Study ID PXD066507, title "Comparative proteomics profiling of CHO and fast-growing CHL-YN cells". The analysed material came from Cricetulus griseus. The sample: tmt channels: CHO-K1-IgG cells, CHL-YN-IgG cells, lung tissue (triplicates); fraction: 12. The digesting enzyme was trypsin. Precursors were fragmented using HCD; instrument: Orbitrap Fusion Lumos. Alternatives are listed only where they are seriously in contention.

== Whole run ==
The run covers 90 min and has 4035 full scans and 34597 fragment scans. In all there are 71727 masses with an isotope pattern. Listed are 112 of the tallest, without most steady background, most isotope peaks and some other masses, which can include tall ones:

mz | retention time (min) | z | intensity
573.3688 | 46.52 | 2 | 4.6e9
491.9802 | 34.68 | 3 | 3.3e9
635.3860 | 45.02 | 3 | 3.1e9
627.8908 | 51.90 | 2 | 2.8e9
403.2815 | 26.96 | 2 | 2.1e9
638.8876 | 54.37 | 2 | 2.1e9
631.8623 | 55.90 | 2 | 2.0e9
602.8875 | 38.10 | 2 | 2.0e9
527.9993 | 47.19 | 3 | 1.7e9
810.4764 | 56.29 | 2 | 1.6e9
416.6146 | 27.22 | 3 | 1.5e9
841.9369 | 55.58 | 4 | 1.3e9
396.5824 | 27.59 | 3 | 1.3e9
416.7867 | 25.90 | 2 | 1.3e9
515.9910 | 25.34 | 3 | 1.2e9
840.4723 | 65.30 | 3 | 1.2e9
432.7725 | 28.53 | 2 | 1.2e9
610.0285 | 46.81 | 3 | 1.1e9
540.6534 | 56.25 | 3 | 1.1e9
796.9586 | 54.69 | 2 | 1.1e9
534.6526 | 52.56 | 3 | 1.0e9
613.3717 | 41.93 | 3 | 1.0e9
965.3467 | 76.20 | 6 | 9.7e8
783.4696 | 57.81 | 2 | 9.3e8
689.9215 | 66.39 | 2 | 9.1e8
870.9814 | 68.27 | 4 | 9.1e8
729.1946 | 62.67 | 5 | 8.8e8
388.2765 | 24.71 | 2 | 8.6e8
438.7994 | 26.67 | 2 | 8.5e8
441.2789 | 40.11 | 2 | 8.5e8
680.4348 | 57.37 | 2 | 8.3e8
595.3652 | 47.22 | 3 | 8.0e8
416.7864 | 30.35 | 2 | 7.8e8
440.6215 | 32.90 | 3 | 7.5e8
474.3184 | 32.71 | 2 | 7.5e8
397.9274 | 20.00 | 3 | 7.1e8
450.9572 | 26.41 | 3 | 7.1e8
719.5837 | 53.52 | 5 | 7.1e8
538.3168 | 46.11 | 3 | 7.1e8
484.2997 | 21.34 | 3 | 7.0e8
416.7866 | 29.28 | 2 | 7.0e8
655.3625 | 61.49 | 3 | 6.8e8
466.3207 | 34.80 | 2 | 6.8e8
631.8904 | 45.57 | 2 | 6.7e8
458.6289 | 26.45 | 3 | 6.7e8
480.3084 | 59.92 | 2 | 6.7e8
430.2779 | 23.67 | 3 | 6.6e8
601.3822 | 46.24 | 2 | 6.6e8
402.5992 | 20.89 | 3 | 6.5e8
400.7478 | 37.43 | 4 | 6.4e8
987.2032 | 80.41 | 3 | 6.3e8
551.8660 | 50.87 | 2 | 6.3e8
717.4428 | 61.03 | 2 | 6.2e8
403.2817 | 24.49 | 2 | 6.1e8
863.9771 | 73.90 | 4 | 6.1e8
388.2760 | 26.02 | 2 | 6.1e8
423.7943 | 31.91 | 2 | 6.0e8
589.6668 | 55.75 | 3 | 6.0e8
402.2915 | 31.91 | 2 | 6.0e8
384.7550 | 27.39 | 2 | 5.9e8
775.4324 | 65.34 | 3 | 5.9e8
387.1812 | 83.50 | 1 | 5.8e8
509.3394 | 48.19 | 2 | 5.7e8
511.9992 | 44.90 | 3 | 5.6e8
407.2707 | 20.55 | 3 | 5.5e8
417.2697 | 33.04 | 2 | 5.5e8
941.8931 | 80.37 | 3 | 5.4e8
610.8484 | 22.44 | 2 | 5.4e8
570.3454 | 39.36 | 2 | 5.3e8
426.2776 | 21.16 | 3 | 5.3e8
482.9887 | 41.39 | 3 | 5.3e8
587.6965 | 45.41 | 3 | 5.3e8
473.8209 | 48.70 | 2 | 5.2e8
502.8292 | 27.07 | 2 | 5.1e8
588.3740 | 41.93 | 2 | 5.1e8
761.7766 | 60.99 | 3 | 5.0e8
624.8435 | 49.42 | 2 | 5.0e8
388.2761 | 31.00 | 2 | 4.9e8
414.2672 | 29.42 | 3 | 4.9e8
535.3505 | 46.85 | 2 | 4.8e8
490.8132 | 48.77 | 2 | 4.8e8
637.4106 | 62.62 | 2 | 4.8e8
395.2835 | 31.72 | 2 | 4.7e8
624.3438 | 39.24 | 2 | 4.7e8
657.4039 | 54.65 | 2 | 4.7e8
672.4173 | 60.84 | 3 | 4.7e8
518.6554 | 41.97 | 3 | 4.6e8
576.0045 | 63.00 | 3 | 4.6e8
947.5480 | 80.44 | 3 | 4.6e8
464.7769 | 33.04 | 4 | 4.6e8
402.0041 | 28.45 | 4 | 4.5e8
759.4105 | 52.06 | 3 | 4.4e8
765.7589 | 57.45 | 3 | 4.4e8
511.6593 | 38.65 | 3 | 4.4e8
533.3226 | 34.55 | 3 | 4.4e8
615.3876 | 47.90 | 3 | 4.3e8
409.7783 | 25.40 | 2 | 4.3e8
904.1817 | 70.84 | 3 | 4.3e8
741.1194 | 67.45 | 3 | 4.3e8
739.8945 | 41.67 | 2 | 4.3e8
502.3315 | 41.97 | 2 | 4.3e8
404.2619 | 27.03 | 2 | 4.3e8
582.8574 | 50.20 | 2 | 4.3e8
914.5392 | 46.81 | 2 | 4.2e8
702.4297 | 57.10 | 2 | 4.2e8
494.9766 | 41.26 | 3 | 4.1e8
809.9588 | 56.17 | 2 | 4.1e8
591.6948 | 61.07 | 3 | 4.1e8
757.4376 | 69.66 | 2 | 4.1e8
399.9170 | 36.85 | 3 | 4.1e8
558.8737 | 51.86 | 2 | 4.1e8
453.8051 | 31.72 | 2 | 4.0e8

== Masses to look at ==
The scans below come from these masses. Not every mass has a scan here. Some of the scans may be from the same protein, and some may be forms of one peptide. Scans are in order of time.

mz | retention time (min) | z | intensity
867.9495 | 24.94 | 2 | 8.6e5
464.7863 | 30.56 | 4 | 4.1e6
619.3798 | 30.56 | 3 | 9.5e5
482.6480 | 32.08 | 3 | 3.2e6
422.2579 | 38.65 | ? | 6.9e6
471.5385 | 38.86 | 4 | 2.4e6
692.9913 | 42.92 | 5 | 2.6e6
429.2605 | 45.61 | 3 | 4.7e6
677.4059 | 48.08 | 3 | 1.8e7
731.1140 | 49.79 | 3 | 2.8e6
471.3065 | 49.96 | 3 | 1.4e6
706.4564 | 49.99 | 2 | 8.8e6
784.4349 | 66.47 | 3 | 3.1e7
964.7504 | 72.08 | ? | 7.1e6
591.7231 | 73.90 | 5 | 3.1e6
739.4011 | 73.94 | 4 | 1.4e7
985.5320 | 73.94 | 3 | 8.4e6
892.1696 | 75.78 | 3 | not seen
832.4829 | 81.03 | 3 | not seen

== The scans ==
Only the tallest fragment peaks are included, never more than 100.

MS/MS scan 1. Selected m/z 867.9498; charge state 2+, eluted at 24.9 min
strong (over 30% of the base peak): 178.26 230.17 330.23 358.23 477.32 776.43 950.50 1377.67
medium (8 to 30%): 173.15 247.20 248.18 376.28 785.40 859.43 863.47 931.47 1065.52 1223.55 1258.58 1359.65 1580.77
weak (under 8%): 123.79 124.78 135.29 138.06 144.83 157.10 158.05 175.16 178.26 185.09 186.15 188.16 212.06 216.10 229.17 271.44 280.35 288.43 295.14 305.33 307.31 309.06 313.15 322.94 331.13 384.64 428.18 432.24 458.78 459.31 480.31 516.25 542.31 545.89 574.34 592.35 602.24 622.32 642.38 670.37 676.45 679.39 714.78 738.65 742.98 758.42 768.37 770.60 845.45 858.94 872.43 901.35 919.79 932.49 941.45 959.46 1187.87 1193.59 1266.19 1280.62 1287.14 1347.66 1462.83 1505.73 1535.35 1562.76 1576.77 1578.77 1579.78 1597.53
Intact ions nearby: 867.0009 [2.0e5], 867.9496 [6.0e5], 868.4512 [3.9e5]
Explained peaks:
376.28	y1
477.32	y2
592.35	y3
679.39	y4
776.43	y5
863.47	y6
432.24	y6^2
950.50	y7
1065.52	y8
1193.59	y9
1280.62	y10
1377.67	y11
358.23	b1
542.31	b3
670.37	b4
785.40	b5
872.43	b6
959.46	b7
1258.58	b10
459.31	y2-18
574.34	y3-18
758.42	y5-18
845.45	y6-18
932.49	y7-18
1359.65	y11-18
768.37	b5-17
941.45	b7-18
330.23	a1
642.38	a4
931.47	a7
858.94	precursor-18^2
859.43	precursor-17^2
157.10	internal PS-28
185.09	internal PS
216.10	internal SQ
295.14	internal PSQ-18
313.15	internal PSQ
331.13	internal SQD
428.18	internal PSQD
602.24	internal PSQDSS
230.17	cleaved tag
Top candidate: [TMT6plex]-QPSQDSSPSDTK[TMT6plex]
Confidence: 99%
Close rivals: none found

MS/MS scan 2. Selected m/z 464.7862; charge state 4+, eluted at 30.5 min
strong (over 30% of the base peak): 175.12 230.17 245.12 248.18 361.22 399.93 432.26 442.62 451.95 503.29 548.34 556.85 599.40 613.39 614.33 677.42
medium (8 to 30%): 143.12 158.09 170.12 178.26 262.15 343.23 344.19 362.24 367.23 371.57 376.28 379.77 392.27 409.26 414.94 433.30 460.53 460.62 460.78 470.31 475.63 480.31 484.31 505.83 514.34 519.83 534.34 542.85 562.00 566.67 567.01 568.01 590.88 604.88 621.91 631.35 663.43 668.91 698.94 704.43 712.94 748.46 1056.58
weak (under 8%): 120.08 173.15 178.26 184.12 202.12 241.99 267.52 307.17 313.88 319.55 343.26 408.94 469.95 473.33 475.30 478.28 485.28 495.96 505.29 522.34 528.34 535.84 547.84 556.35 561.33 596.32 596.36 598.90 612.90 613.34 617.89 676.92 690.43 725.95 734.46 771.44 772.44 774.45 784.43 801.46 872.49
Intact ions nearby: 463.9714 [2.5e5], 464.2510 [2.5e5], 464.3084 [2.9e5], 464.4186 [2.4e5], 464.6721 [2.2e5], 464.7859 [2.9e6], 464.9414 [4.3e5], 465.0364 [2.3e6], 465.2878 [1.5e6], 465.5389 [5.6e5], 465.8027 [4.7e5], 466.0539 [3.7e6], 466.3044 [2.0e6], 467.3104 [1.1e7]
Explained peaks:
175.12	y1
262.15	y2
361.22	y3
432.26	y4
503.29	y5
631.35	y6
801.46	y8
872.49	y9
1056.58	y11
267.52	b3^3
528.34	b6^2
556.85	b7^2
371.57	b7^3
613.39	b8^2
409.26	b8^3
677.42	b9^2
451.95	b9^3
712.94	b10^2
475.63	b10^3
748.46	b11^2
158.09	y1-17
245.12	y2-17
344.19	y3-17
485.28	y5-18
613.34	y6-18
614.33	y6-17
307.17	y6-18^2
784.43	y8-17
392.27	b3-17^2
484.31	b5-17^2
519.83	b6-17^2
548.34	b7-17^2
604.88	b8-17^2
668.91	b9-17^2
704.43	b10-17^2
460.53	precursor-17^4
230.17	cleaved tag
460.78	precursor-17^4 M+1
Top candidate: [TMT6plex]-GK[TMT6plex]RPSAGLQAAVSR
Confidence: 99%
Close rivals: none found

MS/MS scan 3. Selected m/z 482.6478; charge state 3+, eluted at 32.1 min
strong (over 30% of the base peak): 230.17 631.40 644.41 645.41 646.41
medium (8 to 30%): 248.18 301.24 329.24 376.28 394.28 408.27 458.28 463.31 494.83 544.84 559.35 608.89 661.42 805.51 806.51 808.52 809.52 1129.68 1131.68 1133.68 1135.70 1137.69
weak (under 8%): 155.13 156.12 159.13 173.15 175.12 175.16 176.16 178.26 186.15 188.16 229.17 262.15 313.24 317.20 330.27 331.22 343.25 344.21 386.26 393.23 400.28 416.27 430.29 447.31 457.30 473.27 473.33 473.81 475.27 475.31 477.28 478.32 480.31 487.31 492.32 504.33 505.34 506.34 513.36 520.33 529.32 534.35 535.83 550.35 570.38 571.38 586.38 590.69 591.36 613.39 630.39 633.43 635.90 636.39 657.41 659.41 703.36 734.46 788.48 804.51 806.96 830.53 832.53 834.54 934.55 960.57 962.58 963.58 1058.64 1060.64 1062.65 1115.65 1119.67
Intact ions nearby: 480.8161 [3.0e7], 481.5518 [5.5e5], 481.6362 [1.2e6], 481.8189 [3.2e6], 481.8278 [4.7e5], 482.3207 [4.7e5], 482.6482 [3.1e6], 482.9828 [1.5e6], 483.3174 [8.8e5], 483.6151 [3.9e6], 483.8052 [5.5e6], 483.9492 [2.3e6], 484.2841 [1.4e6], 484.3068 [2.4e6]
Explained peaks:
376.28	y1
463.31	y2
534.35	y3
631.40	y4
494.83	y5^2
559.35	y6^2
329.24	b1
458.28	b2
408.27	b3^2
492.32	b5^2
535.83	b6^2
613.39	y4-18
550.35	y6-18^2
301.24	a1
430.29	a2
230.17	cleaved tag
Top candidate: [TMT6plex]-VEK[TMT6plex]PASK[TMT6plex]
Confidence: 99%
Close rivals: none found

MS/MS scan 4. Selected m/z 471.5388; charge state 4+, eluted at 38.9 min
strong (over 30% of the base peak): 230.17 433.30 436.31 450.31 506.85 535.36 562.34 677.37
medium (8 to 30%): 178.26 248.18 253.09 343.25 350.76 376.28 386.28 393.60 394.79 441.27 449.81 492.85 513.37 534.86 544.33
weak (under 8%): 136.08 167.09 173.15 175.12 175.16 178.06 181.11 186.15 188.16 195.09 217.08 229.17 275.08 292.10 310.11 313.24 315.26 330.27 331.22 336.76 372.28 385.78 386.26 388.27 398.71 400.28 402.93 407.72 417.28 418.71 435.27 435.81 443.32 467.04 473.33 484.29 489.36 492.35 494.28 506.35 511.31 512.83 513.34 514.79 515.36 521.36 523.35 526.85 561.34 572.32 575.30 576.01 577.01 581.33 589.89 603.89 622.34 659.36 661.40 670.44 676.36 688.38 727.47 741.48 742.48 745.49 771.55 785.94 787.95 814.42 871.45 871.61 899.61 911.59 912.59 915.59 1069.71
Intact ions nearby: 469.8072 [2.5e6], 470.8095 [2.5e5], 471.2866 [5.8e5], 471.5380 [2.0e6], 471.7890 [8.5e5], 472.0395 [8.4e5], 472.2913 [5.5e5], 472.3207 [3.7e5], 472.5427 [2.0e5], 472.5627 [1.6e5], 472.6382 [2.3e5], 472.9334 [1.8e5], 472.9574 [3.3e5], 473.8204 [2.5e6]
Explained peaks:
376.28	y1
433.30	y2
562.34	y3
677.37	y4
814.42	y5
407.72	y5^2
871.45	y6
343.25	b1
350.76	b2^2
771.55	b3
386.28	b3^2
899.61	b4
450.31	b4^2
506.85	b5^2
1069.71	b6
535.36	b6^2
603.89	b7^2
402.93	b7^3
661.40	b8^2
441.27	b8^3
484.29	b9^3
544.33	y3-18
659.36	y4-18
398.71	y5-18^2
526.85	b6-17^2
315.26	a1
871.61	a4
467.04	precursor-18^4
167.09	internal GH-28
195.09	internal GH
253.09	internal HD
310.11	internal GHD
670.44	internal K[TMT6plex]AQL
230.17	cleaved tag
Top candidate: [TMT6plex]-LK[TMT6plex]AQLGHDEGK[TMT6plex]
Confidence: 99%
Close rivals: none found

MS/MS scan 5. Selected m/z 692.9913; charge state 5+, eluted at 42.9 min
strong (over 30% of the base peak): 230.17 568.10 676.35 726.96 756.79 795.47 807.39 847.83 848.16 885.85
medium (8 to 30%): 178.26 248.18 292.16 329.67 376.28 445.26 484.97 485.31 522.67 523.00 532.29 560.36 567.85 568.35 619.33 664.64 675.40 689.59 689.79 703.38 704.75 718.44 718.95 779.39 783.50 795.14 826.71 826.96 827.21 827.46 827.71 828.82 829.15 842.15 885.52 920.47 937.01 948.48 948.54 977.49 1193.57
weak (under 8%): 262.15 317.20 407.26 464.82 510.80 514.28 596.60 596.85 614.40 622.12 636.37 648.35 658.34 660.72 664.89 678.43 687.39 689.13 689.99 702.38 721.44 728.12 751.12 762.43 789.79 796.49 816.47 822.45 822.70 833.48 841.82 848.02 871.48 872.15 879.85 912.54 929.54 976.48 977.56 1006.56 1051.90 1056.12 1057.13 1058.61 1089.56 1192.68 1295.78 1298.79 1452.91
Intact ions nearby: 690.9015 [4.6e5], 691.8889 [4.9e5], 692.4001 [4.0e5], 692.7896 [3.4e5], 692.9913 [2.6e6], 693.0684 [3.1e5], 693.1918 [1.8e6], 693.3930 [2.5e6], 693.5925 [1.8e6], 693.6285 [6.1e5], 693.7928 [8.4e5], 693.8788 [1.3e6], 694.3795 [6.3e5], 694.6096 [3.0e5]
Explained peaks:
376.28	y1
560.36	y3
407.26	y5^2
614.40	y7^2
678.43	y8^2
1452.91	y9
726.96	y9^2
484.97	y9^3
783.50	y10^2
522.67	y10^3
848.02	y11^2
912.54	y12^2
756.79	y14^3
795.14	y15^3
828.82	y16^3
847.83	y17^3
885.52	y18^3
317.20	b1
445.26	b2
532.29	b3
619.33	b4
676.35	b5
807.39	b6
920.47	b7
977.49	b8
1193.57	b10
948.48	b14^2
796.49	y5-17
718.44	y9-17^2
514.28	b3-18
658.34	b5-18
648.35	a5
779.39	a6
689.59	precursor-17^5
703.38	internal SK[TMT6plex]EE
230.17	cleaved tag
485.31	y9^3 M+1
523.00	y10^3 M+1
689.79	precursor-17^5 M+1
689.99	precursor-17^5 M+2
718.95	y9-17^2 M+1
795.47	y15^3 M+1
829.15	y16^3 M+1
848.16	y17^3 M+1
885.85	y18^3 M+1
Top candidate: [TMT6plex]-SQSSGMLGTN[Deamidated]SK[TMT6plex]EELPQGK[TMT6plex]PRPSK[TMT6plex]
Confidence: 98%
Close rivals: none found

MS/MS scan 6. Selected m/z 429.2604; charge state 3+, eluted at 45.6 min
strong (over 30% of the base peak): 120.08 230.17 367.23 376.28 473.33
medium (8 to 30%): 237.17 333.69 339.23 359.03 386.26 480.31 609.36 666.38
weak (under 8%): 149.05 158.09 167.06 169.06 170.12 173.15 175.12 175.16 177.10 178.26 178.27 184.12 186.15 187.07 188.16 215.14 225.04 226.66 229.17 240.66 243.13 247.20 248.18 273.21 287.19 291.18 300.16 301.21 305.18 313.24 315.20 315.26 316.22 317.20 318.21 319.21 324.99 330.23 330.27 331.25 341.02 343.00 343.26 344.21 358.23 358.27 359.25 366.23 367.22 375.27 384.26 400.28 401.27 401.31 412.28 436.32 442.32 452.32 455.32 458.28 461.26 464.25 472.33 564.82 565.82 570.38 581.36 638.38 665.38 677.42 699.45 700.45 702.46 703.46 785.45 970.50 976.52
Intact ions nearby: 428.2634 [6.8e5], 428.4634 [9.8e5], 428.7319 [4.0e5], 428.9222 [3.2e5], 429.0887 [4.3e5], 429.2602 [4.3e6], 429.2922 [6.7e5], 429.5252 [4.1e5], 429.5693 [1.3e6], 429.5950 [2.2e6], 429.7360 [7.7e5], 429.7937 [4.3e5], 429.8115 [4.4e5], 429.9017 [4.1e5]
Explained peaks:
376.28	y1
473.33	y2
237.17	y2^2
677.42	y4
367.23	b1
184.12	b1^2
480.31	b2
240.66	b2^2
609.36	b3
305.18	b3^2
666.38	b4
333.69	b4^2
358.27	y1-18
359.25	y1-17
455.32	y2-18
339.23	a1
452.32	a2
581.36	a3
638.38	a4
169.06	internal EG-18
187.07	internal EG
215.14	internal LE-28
243.13	internal LE
300.16	internal LEG
120.08	imm F
230.17	cleaved tag
Top candidate: [TMT6plex]-HLEGFPK[TMT6plex]
Confidence: 99%
Close rivals: none found

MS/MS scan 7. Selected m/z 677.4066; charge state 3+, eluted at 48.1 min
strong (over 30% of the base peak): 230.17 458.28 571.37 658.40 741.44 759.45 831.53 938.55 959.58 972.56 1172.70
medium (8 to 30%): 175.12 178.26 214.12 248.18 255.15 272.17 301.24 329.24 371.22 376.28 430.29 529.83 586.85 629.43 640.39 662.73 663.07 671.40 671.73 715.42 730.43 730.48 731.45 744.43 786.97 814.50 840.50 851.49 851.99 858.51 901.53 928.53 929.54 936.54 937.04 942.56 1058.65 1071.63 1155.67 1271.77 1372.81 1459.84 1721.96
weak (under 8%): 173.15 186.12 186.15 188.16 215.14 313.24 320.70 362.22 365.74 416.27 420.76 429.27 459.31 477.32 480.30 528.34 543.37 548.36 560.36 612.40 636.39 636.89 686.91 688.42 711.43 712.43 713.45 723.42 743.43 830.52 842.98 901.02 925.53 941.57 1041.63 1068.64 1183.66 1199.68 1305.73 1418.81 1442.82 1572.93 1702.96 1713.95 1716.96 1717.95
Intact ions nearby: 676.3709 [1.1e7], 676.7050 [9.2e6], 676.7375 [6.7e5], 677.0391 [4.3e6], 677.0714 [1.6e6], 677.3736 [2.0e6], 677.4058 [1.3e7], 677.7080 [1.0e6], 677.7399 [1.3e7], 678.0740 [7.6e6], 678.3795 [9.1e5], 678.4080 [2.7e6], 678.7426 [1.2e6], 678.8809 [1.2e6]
Explained peaks:
175.12	y1
272.17	y2
629.43	y3
730.48	y4
365.74	y4^2
831.53	y5
416.27	y5^2
959.58	y6
480.30	y6^2
1058.65	y7
529.83	y7^2
1172.70	y8
586.85	y8^2
1271.77	y9
636.39	y9^2
1372.81	y10
686.91	y10^2
1459.84	y11
730.43	y11^2
1572.93	y12
786.97	y12^2
851.49	y13^2
329.24	b1
458.28	b2
571.37	b3
658.40	b4
759.45	b5
858.51	b6
972.56	b7
1071.63	b8
1199.68	b9
255.15	y2-17
612.40	y3-17
713.45	y4-17
814.50	y5-17
941.57	y6-18
942.56	y6-17
1041.63	y7-17
1155.67	y8-17
1442.82	y11-17
842.98	y13-17^2
640.39	b4-18
741.44	b5-18
840.50	b6-18
301.24	a1
430.29	a2
543.37	a3
731.45	a5
830.52	a6
671.40	precursor-18^3
671.73	precursor-17^3
186.12	internal VN-28
214.12	internal VN
459.31	internal TK[TMT6plex]
560.36	internal TTK[TMT6plex]
688.42	internal QTTK[TMT6plex]
230.17	cleaved tag
636.89	y9^2 M+1
851.99	y13^2 M+1
Top candidate: [TMT6plex]-VELSTVNVQTTK[TMT6plex]PR
Confidence: 99%
Close rivals: none found

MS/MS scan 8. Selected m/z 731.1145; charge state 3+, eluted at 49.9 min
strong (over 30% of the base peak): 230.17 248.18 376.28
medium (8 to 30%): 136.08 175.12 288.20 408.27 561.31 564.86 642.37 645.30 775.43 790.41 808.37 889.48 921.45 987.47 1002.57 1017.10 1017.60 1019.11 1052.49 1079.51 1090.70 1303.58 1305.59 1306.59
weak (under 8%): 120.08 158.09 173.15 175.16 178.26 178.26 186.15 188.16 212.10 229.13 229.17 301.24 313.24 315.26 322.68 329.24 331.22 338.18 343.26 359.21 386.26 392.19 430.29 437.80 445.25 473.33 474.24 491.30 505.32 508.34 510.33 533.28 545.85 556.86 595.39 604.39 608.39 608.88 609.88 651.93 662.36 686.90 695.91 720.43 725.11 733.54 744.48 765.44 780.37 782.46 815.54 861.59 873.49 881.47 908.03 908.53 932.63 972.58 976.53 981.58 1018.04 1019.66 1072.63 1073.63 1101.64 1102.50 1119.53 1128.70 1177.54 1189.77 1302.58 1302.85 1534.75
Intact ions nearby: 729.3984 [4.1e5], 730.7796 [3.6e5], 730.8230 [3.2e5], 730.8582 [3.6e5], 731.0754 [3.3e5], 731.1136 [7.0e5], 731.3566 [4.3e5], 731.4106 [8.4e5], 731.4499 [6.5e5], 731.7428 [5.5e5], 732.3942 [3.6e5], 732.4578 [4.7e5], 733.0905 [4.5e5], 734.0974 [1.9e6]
Explained peaks:
376.28	y1
733.54	y2
861.59	y3
932.63	y4
1019.66	y5
510.33	y5^2
1090.70	y6
545.85	y6^2
1189.77	y7
595.39	y7^2
1302.85	y8
651.93	y8^2
331.22	b1
561.31	b3
662.36	b4
790.41	b5
889.48	b6
1002.57	b7
1101.64	b8
908.53	b13^2
725.11	precursor-18^3
230.17	cleaved tag
Top candidate: [TMT6plex]-TTETQVLVASAQK[TMT6plex]K[TMT6plex]
Confidence: 99%
Close rivals: none found

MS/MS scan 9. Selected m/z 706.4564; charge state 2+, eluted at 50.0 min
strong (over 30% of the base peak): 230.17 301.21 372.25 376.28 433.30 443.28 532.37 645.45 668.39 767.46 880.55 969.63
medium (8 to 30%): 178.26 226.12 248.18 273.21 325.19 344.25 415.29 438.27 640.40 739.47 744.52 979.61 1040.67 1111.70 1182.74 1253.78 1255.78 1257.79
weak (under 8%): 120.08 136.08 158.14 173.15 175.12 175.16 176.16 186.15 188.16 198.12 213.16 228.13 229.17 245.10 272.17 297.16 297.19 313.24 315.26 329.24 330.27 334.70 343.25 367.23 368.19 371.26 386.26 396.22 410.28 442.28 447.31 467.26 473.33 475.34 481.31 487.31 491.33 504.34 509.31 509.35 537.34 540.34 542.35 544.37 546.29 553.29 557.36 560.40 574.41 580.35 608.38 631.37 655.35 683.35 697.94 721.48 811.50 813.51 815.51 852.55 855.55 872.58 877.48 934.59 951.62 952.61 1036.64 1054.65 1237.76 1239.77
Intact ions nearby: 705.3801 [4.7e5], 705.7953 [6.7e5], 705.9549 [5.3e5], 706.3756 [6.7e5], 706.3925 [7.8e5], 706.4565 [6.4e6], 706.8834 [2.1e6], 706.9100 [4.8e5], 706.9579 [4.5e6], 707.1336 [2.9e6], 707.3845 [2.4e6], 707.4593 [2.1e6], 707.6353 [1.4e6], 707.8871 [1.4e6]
Explained peaks:
376.28	y1
433.30	y2
532.37	y3
645.45	y4
744.52	y5
872.58	y6
969.63	y7
1040.67	y8
1111.70	y9
301.21	b1
372.25	b2
443.28	b3
540.34	b4
668.39	b5
767.46	b6
880.55	b7
979.61	b8
1036.64	b9
855.55	y6-17
952.61	y7-17
273.21	a1
344.25	a2
415.29	a3
640.40	a5
739.47	a6
852.55	a7
951.62	a8
697.94	precursor-17^2
198.12	internal PQ-28
213.16	internal VL
226.12	internal PQ
228.13	internal QV
297.16	internal APQ
325.19	internal PQV
368.19	internal AAPQ
396.22	internal APQV
438.27	internal PQVL
537.34	internal PQVLV
230.17	cleaved tag
Top candidate: [TMT6plex]-AAAPQVLVGK[TMT6plex]
Confidence: 99%
Close rivals: none found

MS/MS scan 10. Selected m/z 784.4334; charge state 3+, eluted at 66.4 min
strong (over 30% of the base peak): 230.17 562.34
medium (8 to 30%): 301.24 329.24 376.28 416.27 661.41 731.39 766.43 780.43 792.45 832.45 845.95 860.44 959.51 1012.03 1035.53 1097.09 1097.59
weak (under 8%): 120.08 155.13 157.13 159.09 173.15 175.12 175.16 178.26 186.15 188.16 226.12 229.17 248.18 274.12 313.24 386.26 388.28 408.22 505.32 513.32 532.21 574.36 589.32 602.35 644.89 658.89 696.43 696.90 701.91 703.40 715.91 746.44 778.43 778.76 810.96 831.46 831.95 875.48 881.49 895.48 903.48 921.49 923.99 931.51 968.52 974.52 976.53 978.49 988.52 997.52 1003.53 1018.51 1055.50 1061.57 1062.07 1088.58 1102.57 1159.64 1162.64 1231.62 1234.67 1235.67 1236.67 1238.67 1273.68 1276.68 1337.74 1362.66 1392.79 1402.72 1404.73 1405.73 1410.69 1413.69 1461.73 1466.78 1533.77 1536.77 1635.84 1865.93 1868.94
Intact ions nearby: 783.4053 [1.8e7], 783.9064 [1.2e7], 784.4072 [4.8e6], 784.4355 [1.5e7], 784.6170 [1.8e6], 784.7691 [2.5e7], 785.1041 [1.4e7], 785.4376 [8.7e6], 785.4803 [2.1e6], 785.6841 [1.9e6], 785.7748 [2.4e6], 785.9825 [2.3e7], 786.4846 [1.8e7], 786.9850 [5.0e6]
Explained peaks:
376.28	y1
505.32	y2
562.34	y3
661.41	y4
792.45	y5
921.49	y6
1035.53	y7
1392.79	y8
696.90	y8^2
746.44	y9^2
810.96	y10^2
875.48	y11^2
968.52	y12^2
1012.03	y13^2
329.24	b1
416.27	b2
602.35	b3
731.39	b4
860.44	b5
959.51	b6
658.89	b7^2
715.91	b8^2
780.43	b9^2
845.95	b10^2
895.48	b11^2
923.99	b12^2
988.52	b13^2
903.48	y6-18
1018.51	y7-17
1003.53	y13-17^2
301.24	a1
388.28	a2
574.36	a3
703.40	a4
832.45	a5
931.51	a6
778.43	precursor-18^3
778.76	precursor-17^3
274.12	internal SW
532.21	internal SWEE
159.09	imm W
230.17	cleaved tag
Top candidate: [TMT6plex]-VSWEEVK[TMT6plex]NEMVGEK[TMT6plex]
Confidence: 99%
Close rivals: none found

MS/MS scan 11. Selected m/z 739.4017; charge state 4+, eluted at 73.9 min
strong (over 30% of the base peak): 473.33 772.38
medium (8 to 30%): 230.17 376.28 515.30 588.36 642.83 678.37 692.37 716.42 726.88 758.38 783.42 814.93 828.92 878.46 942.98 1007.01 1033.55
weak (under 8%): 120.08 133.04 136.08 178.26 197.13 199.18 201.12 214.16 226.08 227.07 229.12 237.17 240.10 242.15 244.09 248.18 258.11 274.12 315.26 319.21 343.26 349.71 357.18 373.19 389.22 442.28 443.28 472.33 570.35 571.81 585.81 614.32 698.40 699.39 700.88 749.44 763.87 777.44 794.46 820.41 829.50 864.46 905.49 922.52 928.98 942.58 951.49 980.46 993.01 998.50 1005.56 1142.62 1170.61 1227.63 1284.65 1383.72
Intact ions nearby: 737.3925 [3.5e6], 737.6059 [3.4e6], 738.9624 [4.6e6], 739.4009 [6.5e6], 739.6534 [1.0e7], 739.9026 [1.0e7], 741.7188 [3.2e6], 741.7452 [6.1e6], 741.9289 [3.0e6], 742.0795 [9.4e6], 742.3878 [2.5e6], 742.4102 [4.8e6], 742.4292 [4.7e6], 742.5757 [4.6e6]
Explained peaks:
376.28	y1
473.33	y2
237.17	y2^2
588.36	y3
716.42	y4
829.50	y5
942.58	y6
343.26	b1
515.30	b3
678.37	b4
777.44	b5
905.49	b6
1033.55	b7
1170.61	b8
585.81	b8^2
1227.63	b9
614.32	b9^2
1284.65	b10
642.83	b10^2
1383.72	b11
692.37	b11^2
772.38	b12^2
828.92	b13^2
878.46	b14^2
942.98	b15^2
1007.01	b16^2
570.35	y3-18
698.40	y4-18
699.39	y4-17
349.71	y4-18^2
763.87	b12-17^2
820.41	b13-17^2
998.50	b16-17^2
315.26	a1
749.44	a5
1005.56	a7
1142.62	a8
201.12	internal VE-28
214.16	internal QL-28
229.12	internal VE
240.10	internal EQ-18
242.15	internal QL
244.09	internal QD
258.11	internal EQ
274.12	internal C[Carbamidomethyl]L
357.18	internal VEQ
373.19	internal VC[Carbamidomethyl]L
133.04	imm C(cam)
136.08	imm Y
230.17	cleaved tag
Top candidate: [TMT6plex]-IGDYVQQHGGVC[Carbamidomethyl]LVEQLLQDPK[TMT6plex]
Confidence: 99%
Close rivals: none found

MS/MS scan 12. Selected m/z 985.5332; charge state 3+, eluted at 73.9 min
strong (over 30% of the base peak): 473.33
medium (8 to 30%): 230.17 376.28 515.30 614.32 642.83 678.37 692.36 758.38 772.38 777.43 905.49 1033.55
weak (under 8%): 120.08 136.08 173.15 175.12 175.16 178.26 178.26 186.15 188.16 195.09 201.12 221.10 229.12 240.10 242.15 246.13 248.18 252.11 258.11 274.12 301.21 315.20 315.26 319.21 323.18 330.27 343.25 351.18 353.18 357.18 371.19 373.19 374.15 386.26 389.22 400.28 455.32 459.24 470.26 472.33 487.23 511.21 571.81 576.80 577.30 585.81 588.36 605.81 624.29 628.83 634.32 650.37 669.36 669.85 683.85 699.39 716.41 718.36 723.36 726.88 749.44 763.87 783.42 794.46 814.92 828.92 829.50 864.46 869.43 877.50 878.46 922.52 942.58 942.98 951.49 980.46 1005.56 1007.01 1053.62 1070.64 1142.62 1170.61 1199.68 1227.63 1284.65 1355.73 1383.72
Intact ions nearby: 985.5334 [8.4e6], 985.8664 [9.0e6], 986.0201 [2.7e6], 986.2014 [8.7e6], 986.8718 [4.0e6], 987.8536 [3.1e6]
The same neutral mass as scan 11, at another charge and at about the same time. Shared peaks include scan 11's b15^2, b16^2, y1, y2, y3, y4, y5 and y6.
Explained peaks:
376.28	y1
473.33	y2
588.36	y3
716.41	y4
829.50	y5
942.58	y6
1070.64	y7
1199.68	y8
343.25	b1
400.28	b2
515.30	b3
678.37	b4
777.43	b5
905.49	b6
1033.55	b7
1170.61	b8
585.81	b8^2
1227.63	b9
614.32	b9^2
1284.65	b10
642.83	b10^2
1383.72	b11
692.36	b11^2
772.38	b12^2
828.92	b13^2
878.46	b14^2
942.98	b15^2
1007.01	b16^2
455.32	y2-18
699.39	y4-17
1053.62	y7-17
576.80	b8-18^2
577.30	b8-17^2
605.81	b9-17^2
634.32	b10-17^2
683.85	b11-17^2
763.87	b12-17^2
315.26	a1
650.37	a4
749.44	a5
877.50	a6
1005.56	a7
1142.62	a8
1355.73	a11
195.09	internal HG
201.12	internal VE-28
229.12	internal VE
240.10	internal EQ-18
242.15	internal QL
246.13	internal C[Carbamidomethyl]L-28
252.11	internal HGG
258.11	internal EQ
274.12	internal C[Carbamidomethyl]L
351.18	internal HGGV
353.18	internal EQL-18
357.18	internal VEQ
371.19	internal EQL
373.19	internal VC[Carbamidomethyl]L
374.15	internal GGVC[Carbamidomethyl]
470.26	internal LVEQ
136.08	imm Y
230.17	cleaved tag
Top candidate: [TMT6plex]-IGDYVQQHGGVC[Carbamidomethyl]LVEQLLQDPK[TMT6plex]
Confidence: 99%
Close rivals: none found

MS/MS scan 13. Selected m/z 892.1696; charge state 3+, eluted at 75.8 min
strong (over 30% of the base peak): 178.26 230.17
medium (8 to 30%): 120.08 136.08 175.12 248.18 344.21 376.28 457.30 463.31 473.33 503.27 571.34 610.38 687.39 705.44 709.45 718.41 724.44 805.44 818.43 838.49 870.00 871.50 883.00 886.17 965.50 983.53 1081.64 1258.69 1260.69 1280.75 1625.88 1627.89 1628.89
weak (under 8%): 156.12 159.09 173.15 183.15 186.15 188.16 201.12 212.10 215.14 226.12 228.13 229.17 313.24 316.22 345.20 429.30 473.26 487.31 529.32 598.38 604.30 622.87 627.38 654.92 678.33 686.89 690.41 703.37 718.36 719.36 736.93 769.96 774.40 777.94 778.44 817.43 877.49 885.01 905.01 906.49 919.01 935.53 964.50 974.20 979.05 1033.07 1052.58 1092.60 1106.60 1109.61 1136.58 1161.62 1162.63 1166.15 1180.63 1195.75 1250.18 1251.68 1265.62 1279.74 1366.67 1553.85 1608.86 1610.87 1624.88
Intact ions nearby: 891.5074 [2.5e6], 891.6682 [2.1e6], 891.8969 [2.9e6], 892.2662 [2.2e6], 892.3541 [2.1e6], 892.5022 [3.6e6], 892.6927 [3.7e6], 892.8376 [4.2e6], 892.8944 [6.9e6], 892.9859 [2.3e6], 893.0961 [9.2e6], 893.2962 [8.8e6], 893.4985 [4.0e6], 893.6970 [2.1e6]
Explained peaks:
376.28	y1
463.31	y2
610.38	y3
709.45	y4
838.49	y5
1195.75	y6
598.38	y6^2
654.92	y7^2
705.44	y8^2
769.96	y9^2
885.01	y11^2
935.53	y12^2
979.05	y13^2
1052.58	y14^2
1109.61	y15^2
1166.15	y16^2
344.21	b1
457.30	b2
571.34	b3
718.41	b4
805.44	b5
906.49	b6
1136.58	b8
1265.62	b9
1366.67	b10
919.01	b12^2
983.53	b13^2
1033.07	b14^2
1106.60	b15^2
316.22	a1
429.30	a2
690.41	a4
886.17	precursor-18^3
120.08	imm F
230.17	cleaved tag
Top candidate: [TMT6plex]-NLNFSTTEETLK[TMT6plex]EVFSK[TMT6plex]
Confidence: 99%
Close rivals: none found
Likely co-fragmented peptide: [TMT6plex]-GTDTNVFITILTTR [z=2] - y1 175.12, b3 503.27, b5 718.36, b6 817.43, b7 964.50

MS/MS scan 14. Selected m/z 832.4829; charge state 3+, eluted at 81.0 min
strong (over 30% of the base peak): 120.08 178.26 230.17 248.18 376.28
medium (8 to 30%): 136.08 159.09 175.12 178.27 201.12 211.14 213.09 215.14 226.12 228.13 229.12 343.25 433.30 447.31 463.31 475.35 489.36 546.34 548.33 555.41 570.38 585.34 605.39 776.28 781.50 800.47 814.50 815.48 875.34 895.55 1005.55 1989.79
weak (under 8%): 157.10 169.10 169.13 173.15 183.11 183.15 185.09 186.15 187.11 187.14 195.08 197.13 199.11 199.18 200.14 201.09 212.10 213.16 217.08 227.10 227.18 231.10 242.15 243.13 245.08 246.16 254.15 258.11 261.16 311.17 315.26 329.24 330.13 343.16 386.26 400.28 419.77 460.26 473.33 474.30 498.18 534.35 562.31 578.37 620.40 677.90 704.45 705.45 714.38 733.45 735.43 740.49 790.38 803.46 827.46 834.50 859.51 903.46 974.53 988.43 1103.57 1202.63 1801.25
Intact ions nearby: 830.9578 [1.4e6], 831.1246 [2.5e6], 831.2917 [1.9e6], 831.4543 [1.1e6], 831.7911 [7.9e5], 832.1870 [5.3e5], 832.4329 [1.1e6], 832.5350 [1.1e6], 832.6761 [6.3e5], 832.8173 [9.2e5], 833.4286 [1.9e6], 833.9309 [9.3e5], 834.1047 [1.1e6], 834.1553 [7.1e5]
Explained peaks:
175.12	y1
246.16	y2
585.34	y5
714.38	y6
827.46	y7
974.53	y8
1103.57	y9
1202.63	y10
329.24	b1
555.41	b3
781.50	b5
895.55	b7
120.08	imm F
230.17	cleaved tag
Top candidate: [TMT6plex]-VLLPEGGITAIVEFLEPLEAR
Confidence: 90%
Close rivals: none found

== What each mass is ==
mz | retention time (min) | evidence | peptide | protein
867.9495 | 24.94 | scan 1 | [TMT6plex]-QPSQDSSPSDTK[TMT6plex] | Rbm19
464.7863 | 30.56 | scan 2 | [TMT6plex]-GK[TMT6plex]RPSAGLQAAVSR | Mrps31
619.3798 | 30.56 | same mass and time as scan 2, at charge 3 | [TMT6plex]-GK[TMT6plex]RPSAGLQAAVSR | Mrps31
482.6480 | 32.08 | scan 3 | [TMT6plex]-VEK[TMT6plex]PASK[TMT6plex] | Rbm19
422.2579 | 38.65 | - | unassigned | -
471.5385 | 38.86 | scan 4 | [TMT6plex]-LK[TMT6plex]AQLGHDEGK[TMT6plex] | Hars1
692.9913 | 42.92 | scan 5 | [TMT6plex]-SQSSGMLGTN[Deamidated]SK[TMT6plex]EELPQGK[TMT6plex]PRPSK[TMT6plex] | Ndufv3
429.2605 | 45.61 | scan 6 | [TMT6plex]-HLEGFPK[TMT6plex] | Mrps31
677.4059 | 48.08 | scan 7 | [TMT6plex]-VELSTVNVQTTK[TMT6plex]PR | Mrps31
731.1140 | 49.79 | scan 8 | [TMT6plex]-TTETQVLVASAQK[TMT6plex]K[TMT6plex] | Hars1
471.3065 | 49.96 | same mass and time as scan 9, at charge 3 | [TMT6plex]-AAAPQVLVGK[TMT6plex] | Ndufv3
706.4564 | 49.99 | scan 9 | [TMT6plex]-AAAPQVLVGK[TMT6plex] | Ndufv3
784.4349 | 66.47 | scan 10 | [TMT6plex]-VSWEEVK[TMT6plex]NEMVGEK[TMT6plex] | Hars1
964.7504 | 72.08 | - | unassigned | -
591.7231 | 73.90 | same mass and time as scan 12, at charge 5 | [TMT6plex]-IGDYVQQHGGVC[Carbamidomethyl]LVEQLLQDPK[TMT6plex] | Hars1
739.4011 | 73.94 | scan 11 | [TMT6plex]-IGDYVQQHGGVC[Carbamidomethyl]LVEQLLQDPK[TMT6plex] | Hars1
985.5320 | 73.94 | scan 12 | [TMT6plex]-IGDYVQQHGGVC[Carbamidomethyl]LVEQLLQDPK[TMT6plex] | Hars1
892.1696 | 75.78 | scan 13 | [TMT6plex]-NLNFSTTEETLK[TMT6plex]EVFSK[TMT6plex] | Rbm19
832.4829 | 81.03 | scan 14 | [TMT6plex]-VLLPEGGITAIVEFLEPLEAR | Rbm19

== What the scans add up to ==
- Scans 1, 3, 13 and 14: 4 peptides of Probable RNA-binding protein 19 (Rbm19, G3GU41). These scans cover residues 101-112, 280-286, 613-633 and 729-745 of its 954 residues.
- Scans 2, 6 and 7: 3 peptides of Small ribosomal subunit protein mS31 (Mrps31, A0A061IIF5). These scans cover residues 99-126 and 329-335 of its 387 residues.
- Scans 4, 8, 10, 11 and 12: 4 peptides of Histidine--tRNA ligase, cytoplasmic (Hars1, A0A8C2LIL4). These scans cover residues 41-51, 244-257, 267-288 and 406-419 of its 509 residues.
- Scans 5 and 9: 2 peptides of NADH dehydrogenase [ubiquinone] flavoprotein 3, mitochondrial (Ndufv3, G3HLE5). These scans cover residues 250-273 and 338-347 of its 472 residues.